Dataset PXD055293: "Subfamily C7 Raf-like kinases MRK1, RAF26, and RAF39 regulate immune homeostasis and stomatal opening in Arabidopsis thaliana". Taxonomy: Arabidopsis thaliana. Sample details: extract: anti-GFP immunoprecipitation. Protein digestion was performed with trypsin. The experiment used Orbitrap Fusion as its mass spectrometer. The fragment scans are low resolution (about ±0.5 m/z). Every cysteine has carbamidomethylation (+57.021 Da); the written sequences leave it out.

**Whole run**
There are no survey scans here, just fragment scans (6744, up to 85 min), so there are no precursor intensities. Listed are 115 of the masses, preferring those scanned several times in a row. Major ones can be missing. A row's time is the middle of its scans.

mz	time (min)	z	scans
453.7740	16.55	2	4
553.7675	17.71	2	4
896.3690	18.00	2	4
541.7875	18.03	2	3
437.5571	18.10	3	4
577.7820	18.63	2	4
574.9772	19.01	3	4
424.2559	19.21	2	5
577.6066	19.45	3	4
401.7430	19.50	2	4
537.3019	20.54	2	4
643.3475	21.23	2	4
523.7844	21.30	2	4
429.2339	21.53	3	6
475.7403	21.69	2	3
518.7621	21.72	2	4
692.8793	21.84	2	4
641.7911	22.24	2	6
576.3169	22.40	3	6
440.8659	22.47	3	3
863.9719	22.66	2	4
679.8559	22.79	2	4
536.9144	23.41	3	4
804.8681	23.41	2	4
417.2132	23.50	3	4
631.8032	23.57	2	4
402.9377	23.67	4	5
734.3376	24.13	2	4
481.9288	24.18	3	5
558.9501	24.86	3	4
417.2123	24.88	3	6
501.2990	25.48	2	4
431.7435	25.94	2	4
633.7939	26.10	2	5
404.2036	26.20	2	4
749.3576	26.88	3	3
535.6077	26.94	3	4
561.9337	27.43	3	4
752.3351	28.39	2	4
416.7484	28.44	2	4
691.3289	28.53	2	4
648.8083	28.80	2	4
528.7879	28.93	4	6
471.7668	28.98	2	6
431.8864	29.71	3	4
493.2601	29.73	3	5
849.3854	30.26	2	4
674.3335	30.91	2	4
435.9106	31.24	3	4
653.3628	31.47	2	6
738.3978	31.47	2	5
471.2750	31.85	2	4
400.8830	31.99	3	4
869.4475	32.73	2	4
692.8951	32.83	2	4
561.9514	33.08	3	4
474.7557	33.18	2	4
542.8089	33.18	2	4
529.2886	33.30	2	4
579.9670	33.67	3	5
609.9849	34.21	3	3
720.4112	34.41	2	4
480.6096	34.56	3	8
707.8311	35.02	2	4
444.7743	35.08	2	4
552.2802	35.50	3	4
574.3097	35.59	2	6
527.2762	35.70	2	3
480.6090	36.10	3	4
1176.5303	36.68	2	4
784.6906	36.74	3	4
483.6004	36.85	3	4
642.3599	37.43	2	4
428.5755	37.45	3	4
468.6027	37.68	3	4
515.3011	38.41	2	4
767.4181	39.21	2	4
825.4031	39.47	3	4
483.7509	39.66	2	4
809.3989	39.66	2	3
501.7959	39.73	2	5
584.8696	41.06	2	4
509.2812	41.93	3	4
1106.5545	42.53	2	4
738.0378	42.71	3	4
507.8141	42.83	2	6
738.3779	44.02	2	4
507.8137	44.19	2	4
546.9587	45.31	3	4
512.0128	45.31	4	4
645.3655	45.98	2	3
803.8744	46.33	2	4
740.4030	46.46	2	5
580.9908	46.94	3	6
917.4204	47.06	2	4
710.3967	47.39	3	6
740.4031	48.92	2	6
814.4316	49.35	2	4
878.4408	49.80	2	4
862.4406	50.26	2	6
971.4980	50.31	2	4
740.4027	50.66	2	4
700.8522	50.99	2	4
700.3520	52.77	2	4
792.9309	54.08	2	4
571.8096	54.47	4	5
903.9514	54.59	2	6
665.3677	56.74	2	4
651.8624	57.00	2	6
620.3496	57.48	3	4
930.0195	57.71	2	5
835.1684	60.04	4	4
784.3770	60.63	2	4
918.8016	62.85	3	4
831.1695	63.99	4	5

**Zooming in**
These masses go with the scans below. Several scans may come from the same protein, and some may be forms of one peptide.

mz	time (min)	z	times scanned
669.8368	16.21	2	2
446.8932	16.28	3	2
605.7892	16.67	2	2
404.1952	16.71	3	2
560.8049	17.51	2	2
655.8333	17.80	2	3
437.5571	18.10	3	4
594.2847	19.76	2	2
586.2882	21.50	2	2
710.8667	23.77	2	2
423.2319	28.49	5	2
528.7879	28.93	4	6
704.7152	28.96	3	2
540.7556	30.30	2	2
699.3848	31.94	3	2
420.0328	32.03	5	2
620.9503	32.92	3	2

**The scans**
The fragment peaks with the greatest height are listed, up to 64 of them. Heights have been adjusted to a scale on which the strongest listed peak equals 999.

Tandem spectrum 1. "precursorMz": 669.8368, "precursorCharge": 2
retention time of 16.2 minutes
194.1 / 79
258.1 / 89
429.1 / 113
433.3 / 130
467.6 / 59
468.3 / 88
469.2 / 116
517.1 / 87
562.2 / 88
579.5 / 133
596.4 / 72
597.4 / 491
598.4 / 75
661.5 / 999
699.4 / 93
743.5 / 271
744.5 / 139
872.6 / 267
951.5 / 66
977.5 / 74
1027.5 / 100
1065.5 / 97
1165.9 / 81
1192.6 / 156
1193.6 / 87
Peptide: KSNHEPEEIQK (99%)
Ions assigned: 596.4 is b5, 743.5 is y6, 744.5 is y6 iso1, 872.6 is y7, 951.5 is b8, 1192.6 is b10

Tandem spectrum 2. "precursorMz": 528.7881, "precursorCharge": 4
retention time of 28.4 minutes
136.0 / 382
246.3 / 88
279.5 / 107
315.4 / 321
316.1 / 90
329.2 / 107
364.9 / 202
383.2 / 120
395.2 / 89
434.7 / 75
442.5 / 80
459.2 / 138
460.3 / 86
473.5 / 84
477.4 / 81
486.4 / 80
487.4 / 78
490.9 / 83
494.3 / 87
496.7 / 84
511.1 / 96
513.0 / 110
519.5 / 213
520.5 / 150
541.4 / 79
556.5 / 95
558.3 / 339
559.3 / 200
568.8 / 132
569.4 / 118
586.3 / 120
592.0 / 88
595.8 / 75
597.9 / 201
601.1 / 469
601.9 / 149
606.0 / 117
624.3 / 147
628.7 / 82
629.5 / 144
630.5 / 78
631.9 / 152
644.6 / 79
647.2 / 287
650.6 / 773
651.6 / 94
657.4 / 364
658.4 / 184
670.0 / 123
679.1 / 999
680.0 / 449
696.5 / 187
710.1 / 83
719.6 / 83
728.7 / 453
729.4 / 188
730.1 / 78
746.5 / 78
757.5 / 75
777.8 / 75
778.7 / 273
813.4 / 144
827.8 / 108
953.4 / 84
Peptide: YGTHVVVGVTM(+15.99)GGKDVIHVK (99%)
Ions assigned: 136.0 is Y immonium, 246.3 is y2, 329.2 is b6 2+, 383.2 is y3, 459.2 is b4, 541.4 is y10-H2O 2+, 558.3 is b5, 597.9 is y17 3+, 601.1 is y11 2+, 650.6 is y12 2+ or y19 3+, 657.4 is b6, 658.4 is b6 iso1, 679.1 is y13 2+, 728.7 is y14 2+, 777.8 is y15 2+, 813.4 is b8, 827.8 is y16 2+

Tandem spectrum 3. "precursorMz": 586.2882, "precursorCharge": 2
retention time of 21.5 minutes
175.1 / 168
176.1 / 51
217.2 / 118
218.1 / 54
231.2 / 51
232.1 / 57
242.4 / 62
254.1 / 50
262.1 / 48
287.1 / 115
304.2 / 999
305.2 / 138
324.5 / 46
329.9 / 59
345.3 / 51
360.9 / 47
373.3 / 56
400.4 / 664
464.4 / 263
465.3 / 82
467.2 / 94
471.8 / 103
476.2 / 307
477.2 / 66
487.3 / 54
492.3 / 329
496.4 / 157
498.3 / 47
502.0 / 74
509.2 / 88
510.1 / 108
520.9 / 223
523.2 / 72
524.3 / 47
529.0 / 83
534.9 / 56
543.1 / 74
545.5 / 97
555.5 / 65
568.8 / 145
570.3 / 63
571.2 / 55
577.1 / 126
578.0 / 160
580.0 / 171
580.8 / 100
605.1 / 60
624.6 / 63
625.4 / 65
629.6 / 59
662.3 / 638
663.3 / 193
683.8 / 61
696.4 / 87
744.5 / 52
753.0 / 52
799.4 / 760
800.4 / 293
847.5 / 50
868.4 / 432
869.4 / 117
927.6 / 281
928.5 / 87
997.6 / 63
Peptide: MLKHWGDER (99%)
Ions assigned: 175.1 is y1, 217.2 is a2, 287.1 is y2-NH3, 304.2 is y2, 345.3 is a3, 373.3 is b3, 400.4 is y6 2+, 464.4 is y7 2+, 476.2 is y4, 477.2 is y4 iso1, 492.3 is b4-H2O, 520.9 is y8 2+, 577.1 is prec-H2O 2+, 662.3 is y5, 663.3 is y5 iso1, 696.4 is b5, 799.4 is y6, 800.4 is y6 iso1, 868.4 is b7, 869.4 is b7 iso1, 927.6 is y7, 928.5 is y7 iso1

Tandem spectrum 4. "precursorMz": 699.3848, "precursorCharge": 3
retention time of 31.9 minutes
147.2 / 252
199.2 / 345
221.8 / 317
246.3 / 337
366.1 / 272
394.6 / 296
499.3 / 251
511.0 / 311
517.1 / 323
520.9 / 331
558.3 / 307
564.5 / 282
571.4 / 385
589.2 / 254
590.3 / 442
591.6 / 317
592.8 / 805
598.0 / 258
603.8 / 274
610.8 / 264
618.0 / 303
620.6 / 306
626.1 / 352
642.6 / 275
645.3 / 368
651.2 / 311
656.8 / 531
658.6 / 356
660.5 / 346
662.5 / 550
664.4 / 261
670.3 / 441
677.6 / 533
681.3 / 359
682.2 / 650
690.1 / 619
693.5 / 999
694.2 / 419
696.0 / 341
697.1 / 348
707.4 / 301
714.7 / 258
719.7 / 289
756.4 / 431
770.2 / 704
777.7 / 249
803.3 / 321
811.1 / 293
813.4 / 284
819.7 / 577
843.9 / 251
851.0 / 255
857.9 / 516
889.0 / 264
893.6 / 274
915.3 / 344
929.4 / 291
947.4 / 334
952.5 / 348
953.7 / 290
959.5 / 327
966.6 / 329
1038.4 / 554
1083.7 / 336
Compared with scan 2, this peptide measures about 15.99 Da lighter. The peaks in common include scan 2's b5, b8 and y2. Shifted by that mass, divided by the ion's charge: scan 2's y15 2+ to 770.2, y16 2+ to 819.7.
Peptide: YGTHVVVGVTMGGKDVIHVK (99%)
Ions assigned: 147.2 is y1, 246.3 is y2, 366.1 is y3-NH3, 558.3 is b5, 592.8 is y11 2+ or y17 3+, 626.1 is y18 3+, 642.6 is y12 2+, 645.3 is y19 3+, 693.5 is prec-H2O 3+, 694.2 is b14 2+, 756.4 is b7, 770.2 is y15 2+, 813.4 is b8, 819.7 is y16 2+, 857.9 is b17 2+, 952.5 is y9, 1083.7 is y10

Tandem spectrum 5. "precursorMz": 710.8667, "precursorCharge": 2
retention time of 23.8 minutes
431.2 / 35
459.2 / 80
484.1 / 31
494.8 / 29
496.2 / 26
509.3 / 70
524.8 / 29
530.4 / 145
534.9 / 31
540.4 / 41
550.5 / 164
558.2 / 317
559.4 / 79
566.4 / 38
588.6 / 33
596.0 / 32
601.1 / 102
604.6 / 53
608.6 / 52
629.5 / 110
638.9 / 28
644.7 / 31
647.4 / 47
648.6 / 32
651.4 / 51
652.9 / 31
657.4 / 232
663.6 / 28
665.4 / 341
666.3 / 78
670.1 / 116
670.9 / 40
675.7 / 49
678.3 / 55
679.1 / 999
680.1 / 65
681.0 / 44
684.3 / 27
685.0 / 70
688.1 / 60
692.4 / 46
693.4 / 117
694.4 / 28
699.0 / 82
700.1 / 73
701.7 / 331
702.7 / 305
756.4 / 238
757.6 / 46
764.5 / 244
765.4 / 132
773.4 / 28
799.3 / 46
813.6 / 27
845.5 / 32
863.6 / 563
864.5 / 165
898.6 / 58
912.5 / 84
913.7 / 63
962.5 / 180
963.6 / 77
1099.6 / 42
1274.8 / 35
Relative to scan 2, this peptide measures about 691.40 Da lighter. The peaks in common include that scan's b4, b5, b6 and b8.
Peptide: YGTHVVVGVTM(+15.99)GGK (99%)
Ions assigned: 431.2 is a4, 459.2 is b4, 509.3 is y5, 530.4 is a5, 540.4 is b5-H2O, 550.5 is y11 2+, 558.2 is b5, 559.4 is b5 iso1, 601.1 is y12 2+, 629.5 is y13 2+ or a6, 647.4 is y7-H2O, 657.4 is b6, 665.4 is y7, 666.3 is y7 iso1, 701.7 is prec-H2O 2+, 756.4 is b7, 757.6 is b7 iso1, 764.5 is y8, 765.4 is y8 iso1, 813.6 is b8, 845.5 is y9-H2O, 863.6 is y9, 864.5 is y9 iso1, 912.5 is b9, 913.7 is b9 iso1, 962.5 is y10, 963.6 is y10 iso1, 1099.6 is y11, 1274.8 is b13

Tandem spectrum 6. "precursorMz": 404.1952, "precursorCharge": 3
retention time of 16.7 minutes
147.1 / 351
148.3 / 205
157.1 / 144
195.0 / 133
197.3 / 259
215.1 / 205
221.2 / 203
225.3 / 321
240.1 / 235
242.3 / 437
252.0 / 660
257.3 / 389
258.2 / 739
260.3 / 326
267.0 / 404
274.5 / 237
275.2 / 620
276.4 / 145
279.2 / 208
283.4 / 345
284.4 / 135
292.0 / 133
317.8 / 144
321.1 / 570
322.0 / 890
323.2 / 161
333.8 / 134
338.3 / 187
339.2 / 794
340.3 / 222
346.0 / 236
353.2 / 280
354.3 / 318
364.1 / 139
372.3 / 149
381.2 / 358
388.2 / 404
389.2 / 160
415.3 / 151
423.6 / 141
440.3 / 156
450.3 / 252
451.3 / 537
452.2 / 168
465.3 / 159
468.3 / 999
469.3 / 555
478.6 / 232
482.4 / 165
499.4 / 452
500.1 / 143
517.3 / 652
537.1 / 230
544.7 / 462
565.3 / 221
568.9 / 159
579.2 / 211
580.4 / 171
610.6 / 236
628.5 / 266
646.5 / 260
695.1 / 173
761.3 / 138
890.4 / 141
Peptide: SNHEPEEIQK (99%)
Ions assigned: 147.1 is y1, 257.3 is y2-H2O, 275.2 is y2, 283.4 is b5 2+, 339.2 is b3, 372.3 is y6 2+, 388.2 is y3, 468.3 is b4, 517.3 is y4, 565.3 is b5, 646.5 is y5

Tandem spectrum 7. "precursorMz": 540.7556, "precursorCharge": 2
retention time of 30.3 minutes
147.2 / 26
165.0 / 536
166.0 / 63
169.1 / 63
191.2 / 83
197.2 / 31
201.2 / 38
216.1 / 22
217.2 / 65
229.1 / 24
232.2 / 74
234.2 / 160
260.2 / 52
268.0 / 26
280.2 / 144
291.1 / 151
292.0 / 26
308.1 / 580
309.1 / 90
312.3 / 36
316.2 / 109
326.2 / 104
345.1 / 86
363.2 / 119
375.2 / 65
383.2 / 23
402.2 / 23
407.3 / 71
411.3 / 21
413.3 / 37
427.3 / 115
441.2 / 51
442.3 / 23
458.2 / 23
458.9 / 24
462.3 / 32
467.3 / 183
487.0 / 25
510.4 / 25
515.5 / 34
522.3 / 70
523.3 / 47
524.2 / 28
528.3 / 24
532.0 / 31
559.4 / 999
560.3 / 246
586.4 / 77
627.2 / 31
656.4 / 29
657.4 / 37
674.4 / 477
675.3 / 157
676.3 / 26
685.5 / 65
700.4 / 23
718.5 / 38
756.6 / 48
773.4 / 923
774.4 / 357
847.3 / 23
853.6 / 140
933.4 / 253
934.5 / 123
Peptide: FCVDPVESK (99%)
Ions assigned: 147.2 is y1, 216.1 is y2-H2O, 217.2 is y2-NH3, 234.2 is y2, 280.2 is a2 or y5 2+, 291.1 is b2-NH3, 308.1 is b2, 345.1 is y3-H2O, 363.2 is y3, 407.3 is b3, 462.3 is y4, 467.3 is y8 2+, 522.3 is b4, 559.4 is y5, 560.3 is y5 iso1, 656.4 is y6-H2O, 657.4 is y6-NH3, 674.4 is y6, 675.3 is y6 iso1, 700.4 is b6-H2O, 718.5 is b6, 773.4 is y7, 774.4 is y7 iso1, 847.3 is b7, 933.4 is y8

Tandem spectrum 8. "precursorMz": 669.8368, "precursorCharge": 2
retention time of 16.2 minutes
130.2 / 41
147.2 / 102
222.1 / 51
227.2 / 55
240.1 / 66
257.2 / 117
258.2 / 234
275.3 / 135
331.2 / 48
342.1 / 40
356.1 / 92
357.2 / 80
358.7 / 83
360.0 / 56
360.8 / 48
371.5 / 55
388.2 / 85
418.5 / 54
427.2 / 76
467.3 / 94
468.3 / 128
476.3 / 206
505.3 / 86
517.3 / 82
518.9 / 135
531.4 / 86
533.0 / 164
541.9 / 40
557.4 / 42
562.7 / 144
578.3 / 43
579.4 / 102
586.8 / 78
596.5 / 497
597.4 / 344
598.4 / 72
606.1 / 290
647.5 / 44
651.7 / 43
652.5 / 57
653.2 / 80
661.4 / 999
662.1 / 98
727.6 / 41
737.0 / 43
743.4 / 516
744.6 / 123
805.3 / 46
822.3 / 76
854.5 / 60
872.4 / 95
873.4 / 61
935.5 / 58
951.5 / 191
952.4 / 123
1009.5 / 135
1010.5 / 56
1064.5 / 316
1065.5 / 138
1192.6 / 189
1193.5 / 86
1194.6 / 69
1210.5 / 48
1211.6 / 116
Same precursor as scan 1 and at about the same time. The peaks in common include scan 1's b8, b10, y6 and y7.
Peptide: KSNHEPEEIQK (99%)
Ions assigned: 130.2 is y1-NH3, 147.2 is y1, 257.2 is y2-H2O, 258.2 is y2-NH3, 275.3 is y2, 388.2 is y3, 467.3 is b4, 476.3 is b8 2+, 505.3 is y8 2+, 517.3 is y4, 533.0 is b9 2+, 578.3 is b5-H2O, 606.1 is y10 2+, 743.4 is y6, 744.6 is y6 iso1, 805.3 is b7-NH3, 822.3 is b7, 854.5 is y7-H2O, 872.4 is y7, 873.4 is y7 iso1, 951.5 is b8, 952.4 is b8 iso1, 1009.5 is y8, 1010.5 is y8 iso1, 1064.5 is b9, 1065.5 is b9 iso1, 1192.6 is b10, 1210.5 is y10

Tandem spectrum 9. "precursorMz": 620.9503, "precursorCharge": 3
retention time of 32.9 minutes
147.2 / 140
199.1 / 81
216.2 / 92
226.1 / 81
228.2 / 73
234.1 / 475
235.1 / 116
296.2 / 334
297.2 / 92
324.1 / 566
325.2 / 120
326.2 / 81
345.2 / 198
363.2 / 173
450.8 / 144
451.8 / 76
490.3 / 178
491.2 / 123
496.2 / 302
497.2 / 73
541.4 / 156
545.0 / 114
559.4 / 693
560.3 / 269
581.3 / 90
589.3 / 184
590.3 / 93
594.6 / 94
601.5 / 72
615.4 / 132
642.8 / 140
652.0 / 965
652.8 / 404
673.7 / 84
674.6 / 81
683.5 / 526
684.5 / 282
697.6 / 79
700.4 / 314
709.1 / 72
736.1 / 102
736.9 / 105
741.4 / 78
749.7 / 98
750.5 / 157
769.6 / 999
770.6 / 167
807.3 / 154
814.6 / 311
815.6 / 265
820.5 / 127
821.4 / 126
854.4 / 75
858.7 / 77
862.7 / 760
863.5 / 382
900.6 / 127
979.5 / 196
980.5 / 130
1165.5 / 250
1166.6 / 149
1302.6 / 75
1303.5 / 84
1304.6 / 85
Against scan 7, the neutral mass is about 780.33 Da heavier. The peaks in common include scan 7's y1, y2, y3 and y5. Moved by the same mass: that scan's b4 to 1302.6 (b10 here).
Peptide: HWGDERFCVDPVESK (99%)
Ions assigned: 147.2 is y1, 234.1 is y2, 296.2 is a2, 324.1 is b2, 345.2 is y3-H2O, 363.2 is y3, 496.2 is b4, 497.2 is b4 iso1, 545.0 is b8 2+, 559.4 is y5, 560.3 is y5 iso1, 594.6 is b9 2+, 642.8 is b10-H2O 2+, 652.0 is b10 2+, 683.5 is y11 2+, 700.4 is b11 2+, 749.7 is b12 2+, 769.6 is y13 2+, 814.6 is b13 2+, 862.7 is y14 2+, 1302.6 is b10

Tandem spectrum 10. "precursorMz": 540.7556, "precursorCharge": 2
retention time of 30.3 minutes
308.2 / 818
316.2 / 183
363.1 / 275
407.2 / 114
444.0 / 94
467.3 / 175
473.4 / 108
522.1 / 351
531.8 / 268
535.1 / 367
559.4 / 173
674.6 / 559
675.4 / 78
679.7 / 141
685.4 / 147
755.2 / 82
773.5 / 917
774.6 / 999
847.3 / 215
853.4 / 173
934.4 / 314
Same precursor as scan 7 and at about the same time. The peaks in common include scan 7's b3, b4, b7, y3, y5, y6, y7 and y8 2+.
Peptide: FCVDPVESK (99%)
Ions assigned: 308.2 is b2, 363.1 is y3, 407.2 is b3, 467.3 is y8 2+, 522.1 is b4, 531.8 is prec-H2O 2+, 559.4 is y5, 674.6 is y6, 675.4 is y6 iso1, 773.5 is y7, 847.3 is b7, 934.4 is b8

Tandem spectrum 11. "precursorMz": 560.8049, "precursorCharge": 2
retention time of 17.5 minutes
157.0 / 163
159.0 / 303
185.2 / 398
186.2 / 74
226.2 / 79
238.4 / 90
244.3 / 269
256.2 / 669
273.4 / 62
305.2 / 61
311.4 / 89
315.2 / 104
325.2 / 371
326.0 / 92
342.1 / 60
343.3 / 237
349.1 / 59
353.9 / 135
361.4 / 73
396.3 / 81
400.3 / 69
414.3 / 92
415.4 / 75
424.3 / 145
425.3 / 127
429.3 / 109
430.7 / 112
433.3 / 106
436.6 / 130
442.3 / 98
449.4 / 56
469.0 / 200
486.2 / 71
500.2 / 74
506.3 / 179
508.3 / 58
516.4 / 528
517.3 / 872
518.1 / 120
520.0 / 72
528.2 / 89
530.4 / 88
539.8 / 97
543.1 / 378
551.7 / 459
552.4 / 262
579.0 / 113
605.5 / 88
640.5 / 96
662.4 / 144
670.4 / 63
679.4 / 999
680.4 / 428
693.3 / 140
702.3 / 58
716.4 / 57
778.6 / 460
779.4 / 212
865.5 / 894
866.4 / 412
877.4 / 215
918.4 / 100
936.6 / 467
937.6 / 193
Peptide: SPASVYSGKPK (99%)
Ions assigned: 185.2 is b2, 226.2 is y2-H2O, 244.3 is y2, 256.2 is b3, 315.2 is a4, 325.2 is b4-H2O, 343.3 is b4, 414.3 is a5, 424.3 is b5-H2O or y8-H2O 2+, 429.3 is y4, 433.3 is y8 2+, 442.3 is b5, 469.0 is y9 2+, 508.3 is y10-H2O 2+, 516.4 is y5, 517.3 is y10 2+, 551.7 is prec-H2O 2+, 662.4 is y6-NH3, 679.4 is y6, 680.4 is y6 iso1, 778.6 is y7, 779.4 is y7 iso1, 865.5 is y8, 866.4 is y8 iso1, 877.4 is b9, 936.6 is y9, 937.6 is y9 iso1

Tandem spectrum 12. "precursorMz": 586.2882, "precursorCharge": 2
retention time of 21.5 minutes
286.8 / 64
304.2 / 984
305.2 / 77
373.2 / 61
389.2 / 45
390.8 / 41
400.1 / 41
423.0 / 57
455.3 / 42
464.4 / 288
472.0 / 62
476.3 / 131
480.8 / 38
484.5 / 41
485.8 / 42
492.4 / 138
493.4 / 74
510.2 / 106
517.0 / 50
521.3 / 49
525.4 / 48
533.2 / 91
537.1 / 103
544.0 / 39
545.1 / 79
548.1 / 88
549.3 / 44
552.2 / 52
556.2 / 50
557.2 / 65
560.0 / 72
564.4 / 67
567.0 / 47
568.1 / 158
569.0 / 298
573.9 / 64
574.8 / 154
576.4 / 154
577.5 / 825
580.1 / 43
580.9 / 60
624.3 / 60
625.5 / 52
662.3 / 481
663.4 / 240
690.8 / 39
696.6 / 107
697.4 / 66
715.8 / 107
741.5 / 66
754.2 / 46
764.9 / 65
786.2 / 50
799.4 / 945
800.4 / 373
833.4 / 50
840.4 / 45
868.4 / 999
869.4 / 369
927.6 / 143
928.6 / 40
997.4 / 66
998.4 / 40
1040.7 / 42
The same precursor as scan 3 and at about the same time. The peaks in common include scan 3's b5, b7, y2, y4, y5, y6, y7 and y7 2+.
Peptide: MLKHWGDER (99%)
Ions assigned: 304.2 is y2, 373.2 is b3, 464.4 is y7 2+, 476.3 is y4, 492.4 is b4-H2O, 510.2 is b4, 577.5 is prec-H2O 2+, 662.3 is y5, 663.4 is y5 iso1, 696.6 is b5, 799.4 is y6, 800.4 is y6 iso1, 868.4 is b7, 869.4 is b7 iso1, 927.6 is y7, 928.6 is y7 iso1, 997.4 is b8, 998.4 is b8 iso1

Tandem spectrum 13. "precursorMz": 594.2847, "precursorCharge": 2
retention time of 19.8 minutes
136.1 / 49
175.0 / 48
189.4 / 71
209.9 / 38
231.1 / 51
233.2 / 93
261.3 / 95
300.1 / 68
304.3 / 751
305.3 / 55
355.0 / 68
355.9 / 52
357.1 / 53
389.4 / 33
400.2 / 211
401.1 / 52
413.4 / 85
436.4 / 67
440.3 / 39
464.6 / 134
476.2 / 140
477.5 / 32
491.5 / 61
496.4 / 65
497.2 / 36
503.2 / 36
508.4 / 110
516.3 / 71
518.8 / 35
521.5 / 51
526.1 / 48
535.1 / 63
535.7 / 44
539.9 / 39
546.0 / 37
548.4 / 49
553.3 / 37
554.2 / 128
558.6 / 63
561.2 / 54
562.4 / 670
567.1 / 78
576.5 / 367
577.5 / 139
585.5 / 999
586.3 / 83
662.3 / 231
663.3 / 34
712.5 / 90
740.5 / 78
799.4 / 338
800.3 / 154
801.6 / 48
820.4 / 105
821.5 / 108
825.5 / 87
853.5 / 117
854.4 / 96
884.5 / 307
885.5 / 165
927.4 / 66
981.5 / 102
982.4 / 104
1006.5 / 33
Relative to scan 3, this peptide measures about 15.99 Da heavier. Shared peaks include scan 3's y2, y4, y5, y6, y6 2+, y7 and y7 2+. Shifted by that mass: scan 3's b3 to 389.4, b5 to 712.5, b7 to 884.5.
Peptide: M(+15.99)LKHWGDER (95%)
Ions assigned: 233.2 is a2, 261.3 is b2, 304.3 is y2, 389.4 is b3, 400.2 is y6 2+, 464.6 is y7 2+, 476.2 is y4, 508.4 is b4-H2O, 585.5 is prec-H2O 2+, 662.3 is y5, 663.3 is y5 iso1, 712.5 is b5, 799.4 is y6, 800.3 is y6 iso1, 884.5 is b7, 885.5 is b7 iso1, 927.4 is y7

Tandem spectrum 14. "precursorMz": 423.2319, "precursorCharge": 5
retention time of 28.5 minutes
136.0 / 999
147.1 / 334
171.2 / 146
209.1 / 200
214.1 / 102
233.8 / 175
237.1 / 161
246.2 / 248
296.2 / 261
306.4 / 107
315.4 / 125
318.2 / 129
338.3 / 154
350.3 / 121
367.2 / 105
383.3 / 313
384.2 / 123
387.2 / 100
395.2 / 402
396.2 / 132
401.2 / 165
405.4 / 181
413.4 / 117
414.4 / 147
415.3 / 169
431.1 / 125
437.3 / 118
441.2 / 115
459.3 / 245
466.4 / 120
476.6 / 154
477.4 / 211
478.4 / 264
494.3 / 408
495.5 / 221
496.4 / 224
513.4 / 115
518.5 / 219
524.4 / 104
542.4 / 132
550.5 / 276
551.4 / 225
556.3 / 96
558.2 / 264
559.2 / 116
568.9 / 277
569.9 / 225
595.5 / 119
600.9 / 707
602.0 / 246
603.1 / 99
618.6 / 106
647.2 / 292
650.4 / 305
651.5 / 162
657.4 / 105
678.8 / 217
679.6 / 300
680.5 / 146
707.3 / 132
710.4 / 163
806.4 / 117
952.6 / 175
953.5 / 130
Same neutral mass as scan 2, in a different charge state and at about the same time. The peaks in common include scan 2's b4, b5, b6, y2, y3, y11 2+ and y13 2+.
Peptide: YGTHVVVGVTM(+15.99)GGKDVIHVK (99%)
Ions assigned: 136.0 is Y immonium, 147.1 is y1, 246.2 is y2, 383.3 is y3, 441.2 is b4-H2O, 459.3 is b4, 478.4 is y4-H2O, 496.4 is y4, 550.5 is y10 2+, 558.2 is b5, 559.2 is b5 iso1, 595.5 is y5, 600.9 is y11 2+, 650.4 is y12 2+, 657.4 is b6, 678.8 is y13 2+, 710.4 is y6, 952.6 is y9, 953.5 is y9 iso1

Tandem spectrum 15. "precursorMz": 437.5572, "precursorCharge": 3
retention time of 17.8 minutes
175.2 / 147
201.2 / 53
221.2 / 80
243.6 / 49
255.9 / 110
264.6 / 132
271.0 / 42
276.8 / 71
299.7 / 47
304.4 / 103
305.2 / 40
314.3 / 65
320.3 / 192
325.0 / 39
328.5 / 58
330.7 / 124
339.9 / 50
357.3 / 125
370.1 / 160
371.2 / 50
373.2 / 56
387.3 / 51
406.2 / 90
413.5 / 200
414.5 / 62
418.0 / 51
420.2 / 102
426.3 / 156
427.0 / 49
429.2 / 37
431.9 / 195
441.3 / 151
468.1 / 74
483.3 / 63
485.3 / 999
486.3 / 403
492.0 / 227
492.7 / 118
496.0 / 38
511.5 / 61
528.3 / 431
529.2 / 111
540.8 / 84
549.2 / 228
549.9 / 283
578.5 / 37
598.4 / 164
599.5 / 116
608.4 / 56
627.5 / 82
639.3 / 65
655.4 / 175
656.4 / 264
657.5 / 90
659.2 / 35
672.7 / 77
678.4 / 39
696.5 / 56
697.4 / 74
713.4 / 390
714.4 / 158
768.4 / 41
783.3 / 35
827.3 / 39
Peptide: RGGVDLGQSHER (99%)
Ions assigned: 175.2 is y1, 221.2 is y3 2+, 299.7 is b6 2+, 357.3 is y6 2+, 431.9 is prec-H2O 3+, 441.3 is y3, 485.3 is b5, 486.3 is b5 iso1, 528.3 is y4, 529.2 is y4 iso1, 598.4 is b6, 639.3 is y5-NH3, 655.4 is b7, 656.4 is y5, 657.5 is y5 iso1, 713.4 is y6, 714.4 is y6 iso1

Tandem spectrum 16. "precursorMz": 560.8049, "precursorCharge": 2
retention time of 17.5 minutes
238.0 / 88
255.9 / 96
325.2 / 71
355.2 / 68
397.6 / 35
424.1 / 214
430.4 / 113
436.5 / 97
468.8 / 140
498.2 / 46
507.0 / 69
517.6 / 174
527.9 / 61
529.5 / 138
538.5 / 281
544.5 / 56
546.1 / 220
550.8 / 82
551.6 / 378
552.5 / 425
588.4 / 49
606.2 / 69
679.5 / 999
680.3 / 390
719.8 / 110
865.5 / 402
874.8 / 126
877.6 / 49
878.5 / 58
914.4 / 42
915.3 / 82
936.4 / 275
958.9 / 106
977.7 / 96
The same precursor as scan 11 and at about the same time. The peaks in common include that scan's b3, b9, y6, y8, y9, y9 2+ and y10 2+.
Peptide: SPASVYSGKPK (99%)
Ions assigned: 238.0 is b3-H2O, 255.9 is b3, 325.2 is b4-H2O, 355.2 is y3-NH3, 424.1 is b5-H2O or y8-H2O 2+, 468.8 is y9 2+, 498.2 is y5-H2O, 517.6 is y10 2+, 551.6 is prec-H2O 2+, 679.5 is y6, 865.5 is y8, 877.6 is b9, 936.4 is y9

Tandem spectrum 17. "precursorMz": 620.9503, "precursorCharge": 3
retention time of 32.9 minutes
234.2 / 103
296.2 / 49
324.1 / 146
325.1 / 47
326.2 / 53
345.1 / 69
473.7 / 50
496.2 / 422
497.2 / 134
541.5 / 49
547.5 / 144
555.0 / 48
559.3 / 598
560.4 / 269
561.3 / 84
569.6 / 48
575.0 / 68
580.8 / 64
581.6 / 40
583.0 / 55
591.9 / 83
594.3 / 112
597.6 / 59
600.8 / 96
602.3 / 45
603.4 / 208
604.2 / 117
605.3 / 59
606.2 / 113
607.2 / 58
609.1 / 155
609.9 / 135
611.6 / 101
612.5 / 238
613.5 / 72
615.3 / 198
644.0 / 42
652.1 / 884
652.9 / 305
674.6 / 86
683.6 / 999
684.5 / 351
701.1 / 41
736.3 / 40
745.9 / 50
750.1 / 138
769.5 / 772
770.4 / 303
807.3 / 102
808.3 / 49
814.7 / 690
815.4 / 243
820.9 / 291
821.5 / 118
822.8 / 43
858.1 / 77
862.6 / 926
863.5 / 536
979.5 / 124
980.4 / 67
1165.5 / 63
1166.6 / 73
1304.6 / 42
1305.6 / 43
Same precursor as scan 9 and at about the same time. Shared peaks include that scan's b10 2+, b12 2+, b13 2+, y2, y5, y11 2+, y13 2+ and y14 2+.
Peptide: HWGDERFCVDPVESK (99%)
Ions assigned: 234.2 is y2, 296.2 is a2, 324.1 is b2, 345.1 is y3-H2O, 496.2 is b4, 497.2 is b4 iso1, 559.3 is y5, 560.4 is y5 iso1, 594.3 is b9 2+, 615.3 is prec-H2O 3+, 652.1 is b10 2+, 674.6 is y6 or y11-H2O 2+, 683.6 is y11 2+, 750.1 is b12 2+, 769.5 is y13 2+, 814.7 is b13 2+, 858.1 is b14 2+, 862.6 is y14 2+

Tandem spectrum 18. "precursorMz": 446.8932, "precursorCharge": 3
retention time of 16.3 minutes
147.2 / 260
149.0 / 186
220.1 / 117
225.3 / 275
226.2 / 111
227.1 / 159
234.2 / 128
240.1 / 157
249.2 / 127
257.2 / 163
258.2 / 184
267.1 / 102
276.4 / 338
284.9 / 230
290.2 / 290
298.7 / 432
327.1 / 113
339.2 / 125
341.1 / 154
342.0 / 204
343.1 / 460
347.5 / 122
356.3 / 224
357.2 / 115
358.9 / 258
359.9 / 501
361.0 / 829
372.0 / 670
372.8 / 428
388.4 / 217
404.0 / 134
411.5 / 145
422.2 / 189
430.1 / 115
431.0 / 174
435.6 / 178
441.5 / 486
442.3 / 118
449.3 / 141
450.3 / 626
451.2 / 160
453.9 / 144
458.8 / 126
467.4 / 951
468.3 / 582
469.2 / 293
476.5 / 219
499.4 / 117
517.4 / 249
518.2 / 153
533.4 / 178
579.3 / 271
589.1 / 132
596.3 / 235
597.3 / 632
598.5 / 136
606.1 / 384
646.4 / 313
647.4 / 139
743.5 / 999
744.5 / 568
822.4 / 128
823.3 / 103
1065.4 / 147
The same neutral mass as scan 8, at another charge and at about the same time. The peaks in common include that scan's b4, b7, b8 2+, y1, y3, y4, y6 and y10 2+.
Peptide: KSNHEPEEIQK (99%)
Ions assigned: 147.2 is y1, 234.2 is b4 2+, 258.2 is y2-NH3, 298.7 is b5 2+, 347.5 is b6 2+, 372.0 is y6 2+, 388.4 is y3, 449.3 is b4-H2O, 450.3 is b4-NH3, 451.2 is b4-NH3 iso1, 467.4 is b4, 476.5 is b8 2+, 517.4 is y4, 596.3 is b5, 606.1 is y10 2+, 646.4 is y5, 647.4 is y5 iso1, 743.5 is y6, 744.5 is y6 iso1, 822.4 is b7

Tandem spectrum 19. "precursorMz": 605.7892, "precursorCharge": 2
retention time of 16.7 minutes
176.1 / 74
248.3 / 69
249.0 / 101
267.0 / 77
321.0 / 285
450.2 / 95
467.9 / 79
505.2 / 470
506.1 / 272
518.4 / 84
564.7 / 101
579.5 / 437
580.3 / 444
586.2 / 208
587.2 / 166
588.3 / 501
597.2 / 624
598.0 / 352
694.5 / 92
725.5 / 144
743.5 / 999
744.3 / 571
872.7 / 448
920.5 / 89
Against scan 8, the neutral mass is about 128.10 Da lighter. Recurring here: that scan's y6, y7 and y8 2+. Shifted by that mass: scan 8's b7 to 694.5 (b6 here).
Peptide: SNHEPEEIQK (99%)
Ions assigned: 321.0 is b3-H2O, 450.2 is b4-H2O, 505.2 is y8 2+, 597.2 is prec-H2O 2+, 694.5 is b6, 725.5 is y6-H2O, 743.5 is y6, 872.7 is y7

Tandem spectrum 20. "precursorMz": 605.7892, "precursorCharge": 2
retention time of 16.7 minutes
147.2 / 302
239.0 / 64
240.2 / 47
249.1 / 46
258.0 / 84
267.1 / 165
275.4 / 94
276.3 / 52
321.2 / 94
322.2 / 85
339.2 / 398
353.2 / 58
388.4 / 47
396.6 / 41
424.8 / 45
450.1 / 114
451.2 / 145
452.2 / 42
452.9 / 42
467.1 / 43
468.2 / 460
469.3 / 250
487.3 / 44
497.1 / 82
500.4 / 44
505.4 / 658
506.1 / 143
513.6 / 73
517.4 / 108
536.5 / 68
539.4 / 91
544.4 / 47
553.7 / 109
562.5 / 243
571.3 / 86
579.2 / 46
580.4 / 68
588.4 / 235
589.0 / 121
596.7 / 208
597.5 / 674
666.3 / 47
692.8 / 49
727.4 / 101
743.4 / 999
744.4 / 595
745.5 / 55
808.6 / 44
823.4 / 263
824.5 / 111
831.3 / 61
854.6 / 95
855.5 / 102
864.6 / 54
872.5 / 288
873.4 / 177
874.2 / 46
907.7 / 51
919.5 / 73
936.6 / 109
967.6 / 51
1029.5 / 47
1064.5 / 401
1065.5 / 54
Same precursor as scan 19 and at about the same time. Recurring here: that scan's y6, y7 and y8 2+.
Peptide: SNHEPEEIQK (99%)
Ions assigned: 147.2 is y1, 275.4 is y2, 321.2 is b3-H2O, 339.2 is b3, 388.4 is y3, 450.1 is b4-H2O, 451.2 is b4-NH3, 452.2 is b4-NH3 iso1, 468.2 is b4, 505.4 is y8 2+, 517.4 is y4, 562.5 is y9 2+, 596.7 is prec-H2O 2+, 666.3 is a6, 743.4 is y6, 744.4 is y6 iso1, 823.4 is b7, 824.5 is b7 iso1, 855.5 is y7-NH3, 872.5 is y7, 873.4 is y7 iso1, 919.5 is b8-NH3, 1064.5 is b9, 1065.5 is b9 iso1

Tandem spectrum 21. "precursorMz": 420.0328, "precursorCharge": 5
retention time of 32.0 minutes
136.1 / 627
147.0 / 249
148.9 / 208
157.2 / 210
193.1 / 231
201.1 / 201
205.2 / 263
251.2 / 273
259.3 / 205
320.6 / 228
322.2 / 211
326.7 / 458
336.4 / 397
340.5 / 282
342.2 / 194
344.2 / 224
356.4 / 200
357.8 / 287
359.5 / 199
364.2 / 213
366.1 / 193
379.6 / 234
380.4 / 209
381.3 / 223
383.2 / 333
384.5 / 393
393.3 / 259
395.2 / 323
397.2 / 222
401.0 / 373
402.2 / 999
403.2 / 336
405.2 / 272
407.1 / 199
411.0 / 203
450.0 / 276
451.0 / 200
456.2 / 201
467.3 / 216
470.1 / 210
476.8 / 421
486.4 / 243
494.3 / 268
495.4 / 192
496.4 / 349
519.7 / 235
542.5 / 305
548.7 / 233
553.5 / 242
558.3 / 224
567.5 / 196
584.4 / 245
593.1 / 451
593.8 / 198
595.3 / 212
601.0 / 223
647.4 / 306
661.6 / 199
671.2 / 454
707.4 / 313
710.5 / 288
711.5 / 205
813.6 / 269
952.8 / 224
Same neutral mass as scan 4, at another charge and at about the same time. The peaks in common include scan 4's b5, b8, y1 and y9.
Peptide: YGTHVVVGVTMGGKDVIHVK (99%)
Ions assigned: 136.1 is Y immonium, 147.0 is y1, 193.1 is a2, 322.2 is b3, 383.2 is y3, 476.8 is y9 2+, 496.4 is y4, 542.5 is y10 2+, 558.3 is b5, 593.1 is y11 2+, 595.3 is y5, 671.2 is y13 2+, 710.5 is y6, 813.6 is b8, 952.8 is y9

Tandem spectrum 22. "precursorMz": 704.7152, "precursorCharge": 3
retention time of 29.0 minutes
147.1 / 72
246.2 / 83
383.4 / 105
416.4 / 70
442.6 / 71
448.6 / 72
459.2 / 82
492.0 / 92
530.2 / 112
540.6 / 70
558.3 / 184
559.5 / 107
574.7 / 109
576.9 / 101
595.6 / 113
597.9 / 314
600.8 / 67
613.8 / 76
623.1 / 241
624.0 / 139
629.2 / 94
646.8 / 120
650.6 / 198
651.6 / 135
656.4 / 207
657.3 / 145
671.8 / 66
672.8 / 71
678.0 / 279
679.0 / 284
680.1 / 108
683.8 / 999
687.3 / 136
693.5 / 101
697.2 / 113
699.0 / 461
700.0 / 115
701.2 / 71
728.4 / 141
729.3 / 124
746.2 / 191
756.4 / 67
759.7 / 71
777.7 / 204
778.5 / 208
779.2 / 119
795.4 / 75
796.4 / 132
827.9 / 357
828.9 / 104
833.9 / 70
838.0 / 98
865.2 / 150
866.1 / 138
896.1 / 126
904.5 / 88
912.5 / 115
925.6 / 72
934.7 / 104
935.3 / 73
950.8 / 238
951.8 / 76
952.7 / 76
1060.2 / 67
Same neutral mass as scan 2, in a different charge state. Shared peaks include that scan's b4, b5, y2, y3, y13 2+, y16 2+ and y17 3+.
Peptide: YGTHVVVGVTM(+15.99)GGKDVIHVK (99%)
Ions assigned: 147.1 is y1, 246.2 is y2, 383.4 is y3, 448.6 is y8 2+, 459.2 is b4, 530.2 is a5, 558.3 is b5, 597.9 is y17 3+, 623.1 is b18 3+, 650.6 is y12 2+ or y19 3+, 679.0 is y13 2+, 699.0 is prec-H2O 3+, 728.4 is y14 2+ or a7, 756.4 is b7, 759.7 is b15 2+, 795.4 is b8-H2O, 827.9 is y16 2+, 896.1 is y17 2+, 912.5 is b9, 952.7 is y9

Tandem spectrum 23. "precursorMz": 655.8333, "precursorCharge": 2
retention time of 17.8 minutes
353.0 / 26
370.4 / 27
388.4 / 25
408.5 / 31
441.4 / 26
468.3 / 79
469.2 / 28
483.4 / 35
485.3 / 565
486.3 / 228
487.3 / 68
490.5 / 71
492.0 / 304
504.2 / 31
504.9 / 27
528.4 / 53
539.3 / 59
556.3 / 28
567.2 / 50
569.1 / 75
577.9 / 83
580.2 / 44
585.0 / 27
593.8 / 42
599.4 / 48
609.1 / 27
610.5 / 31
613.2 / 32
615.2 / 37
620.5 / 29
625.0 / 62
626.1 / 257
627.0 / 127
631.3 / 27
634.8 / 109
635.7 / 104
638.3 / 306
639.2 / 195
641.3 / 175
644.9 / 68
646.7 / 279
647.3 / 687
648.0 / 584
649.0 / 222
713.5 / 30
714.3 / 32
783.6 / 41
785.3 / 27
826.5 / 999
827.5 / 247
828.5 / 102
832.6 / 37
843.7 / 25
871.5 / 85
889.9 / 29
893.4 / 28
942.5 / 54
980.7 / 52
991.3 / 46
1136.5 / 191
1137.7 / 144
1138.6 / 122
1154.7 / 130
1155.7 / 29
Same neutral mass as scan 15, in a different charge state and at about the same time. The peaks in common include that scan's b5, y3 and y4.
Peptide: RGGVDLGQSHER (99%)
Ions assigned: 370.4 is b4, 441.4 is y3, 468.3 is b5-NH3, 469.2 is b5-NH3 iso1, 485.3 is b5, 486.3 is b5 iso1, 528.4 is y4, 577.9 is y11 2+, 580.2 is b6-H2O, 638.3 is b7-NH3 or y5-H2O, 647.3 is prec-H2O 2+, 783.6 is b8, 826.5 is y7, 827.5 is y7 iso1, 1136.5 is b11, 1137.7 is b11 iso1, 1154.7 is y11, 1155.7 is y11 iso1

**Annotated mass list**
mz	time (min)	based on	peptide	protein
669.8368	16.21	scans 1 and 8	KSNHEPEEIQK	NSL1
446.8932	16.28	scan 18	KSNHEPEEIQK	NSL1
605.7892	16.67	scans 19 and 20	SNHEPEEIQK	NSL1
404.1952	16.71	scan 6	SNHEPEEIQK	NSL1
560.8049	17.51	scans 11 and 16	SPASVYSGKPK	NSL1
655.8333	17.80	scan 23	RGGVDLGQSHER	NSL1
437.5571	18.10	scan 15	RGGVDLGQSHER	NSL1
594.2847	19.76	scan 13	M(+15.99)LKHWGDER	NSL1
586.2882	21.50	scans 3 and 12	MLKHWGDER	NSL1
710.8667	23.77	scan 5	YGTHVVVGVTM(+15.99)GGK	NSL1
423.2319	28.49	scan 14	YGTHVVVGVTM(+15.99)GGKDVIHVK	NSL1
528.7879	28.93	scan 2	YGTHVVVGVTM(+15.99)GGKDVIHVK	NSL1
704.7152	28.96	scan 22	YGTHVVVGVTM(+15.99)GGKDVIHVK	NSL1
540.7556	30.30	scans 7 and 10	FCVDPVESK	NSL1
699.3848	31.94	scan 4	YGTHVVVGVTMGGKDVIHVK	NSL1
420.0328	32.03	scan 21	YGTHVVVGVTMGGKDVIHVK	NSL1
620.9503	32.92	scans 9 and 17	HWGDERFCVDPVESK	NSL1

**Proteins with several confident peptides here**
- Scans 1, 2, 3, 4, 5, 6, 7, 8, 9, 10, 11, 12, 13, 14, 15, 16, 17, 18, 19, 20, 21, 22 and 23: 9 peptides of MACPF domain-containing protein NSL1 (NSL1, Q9SGN6). These scans cover residues 176-195, 199-238 and 274-285 of its 612 residues.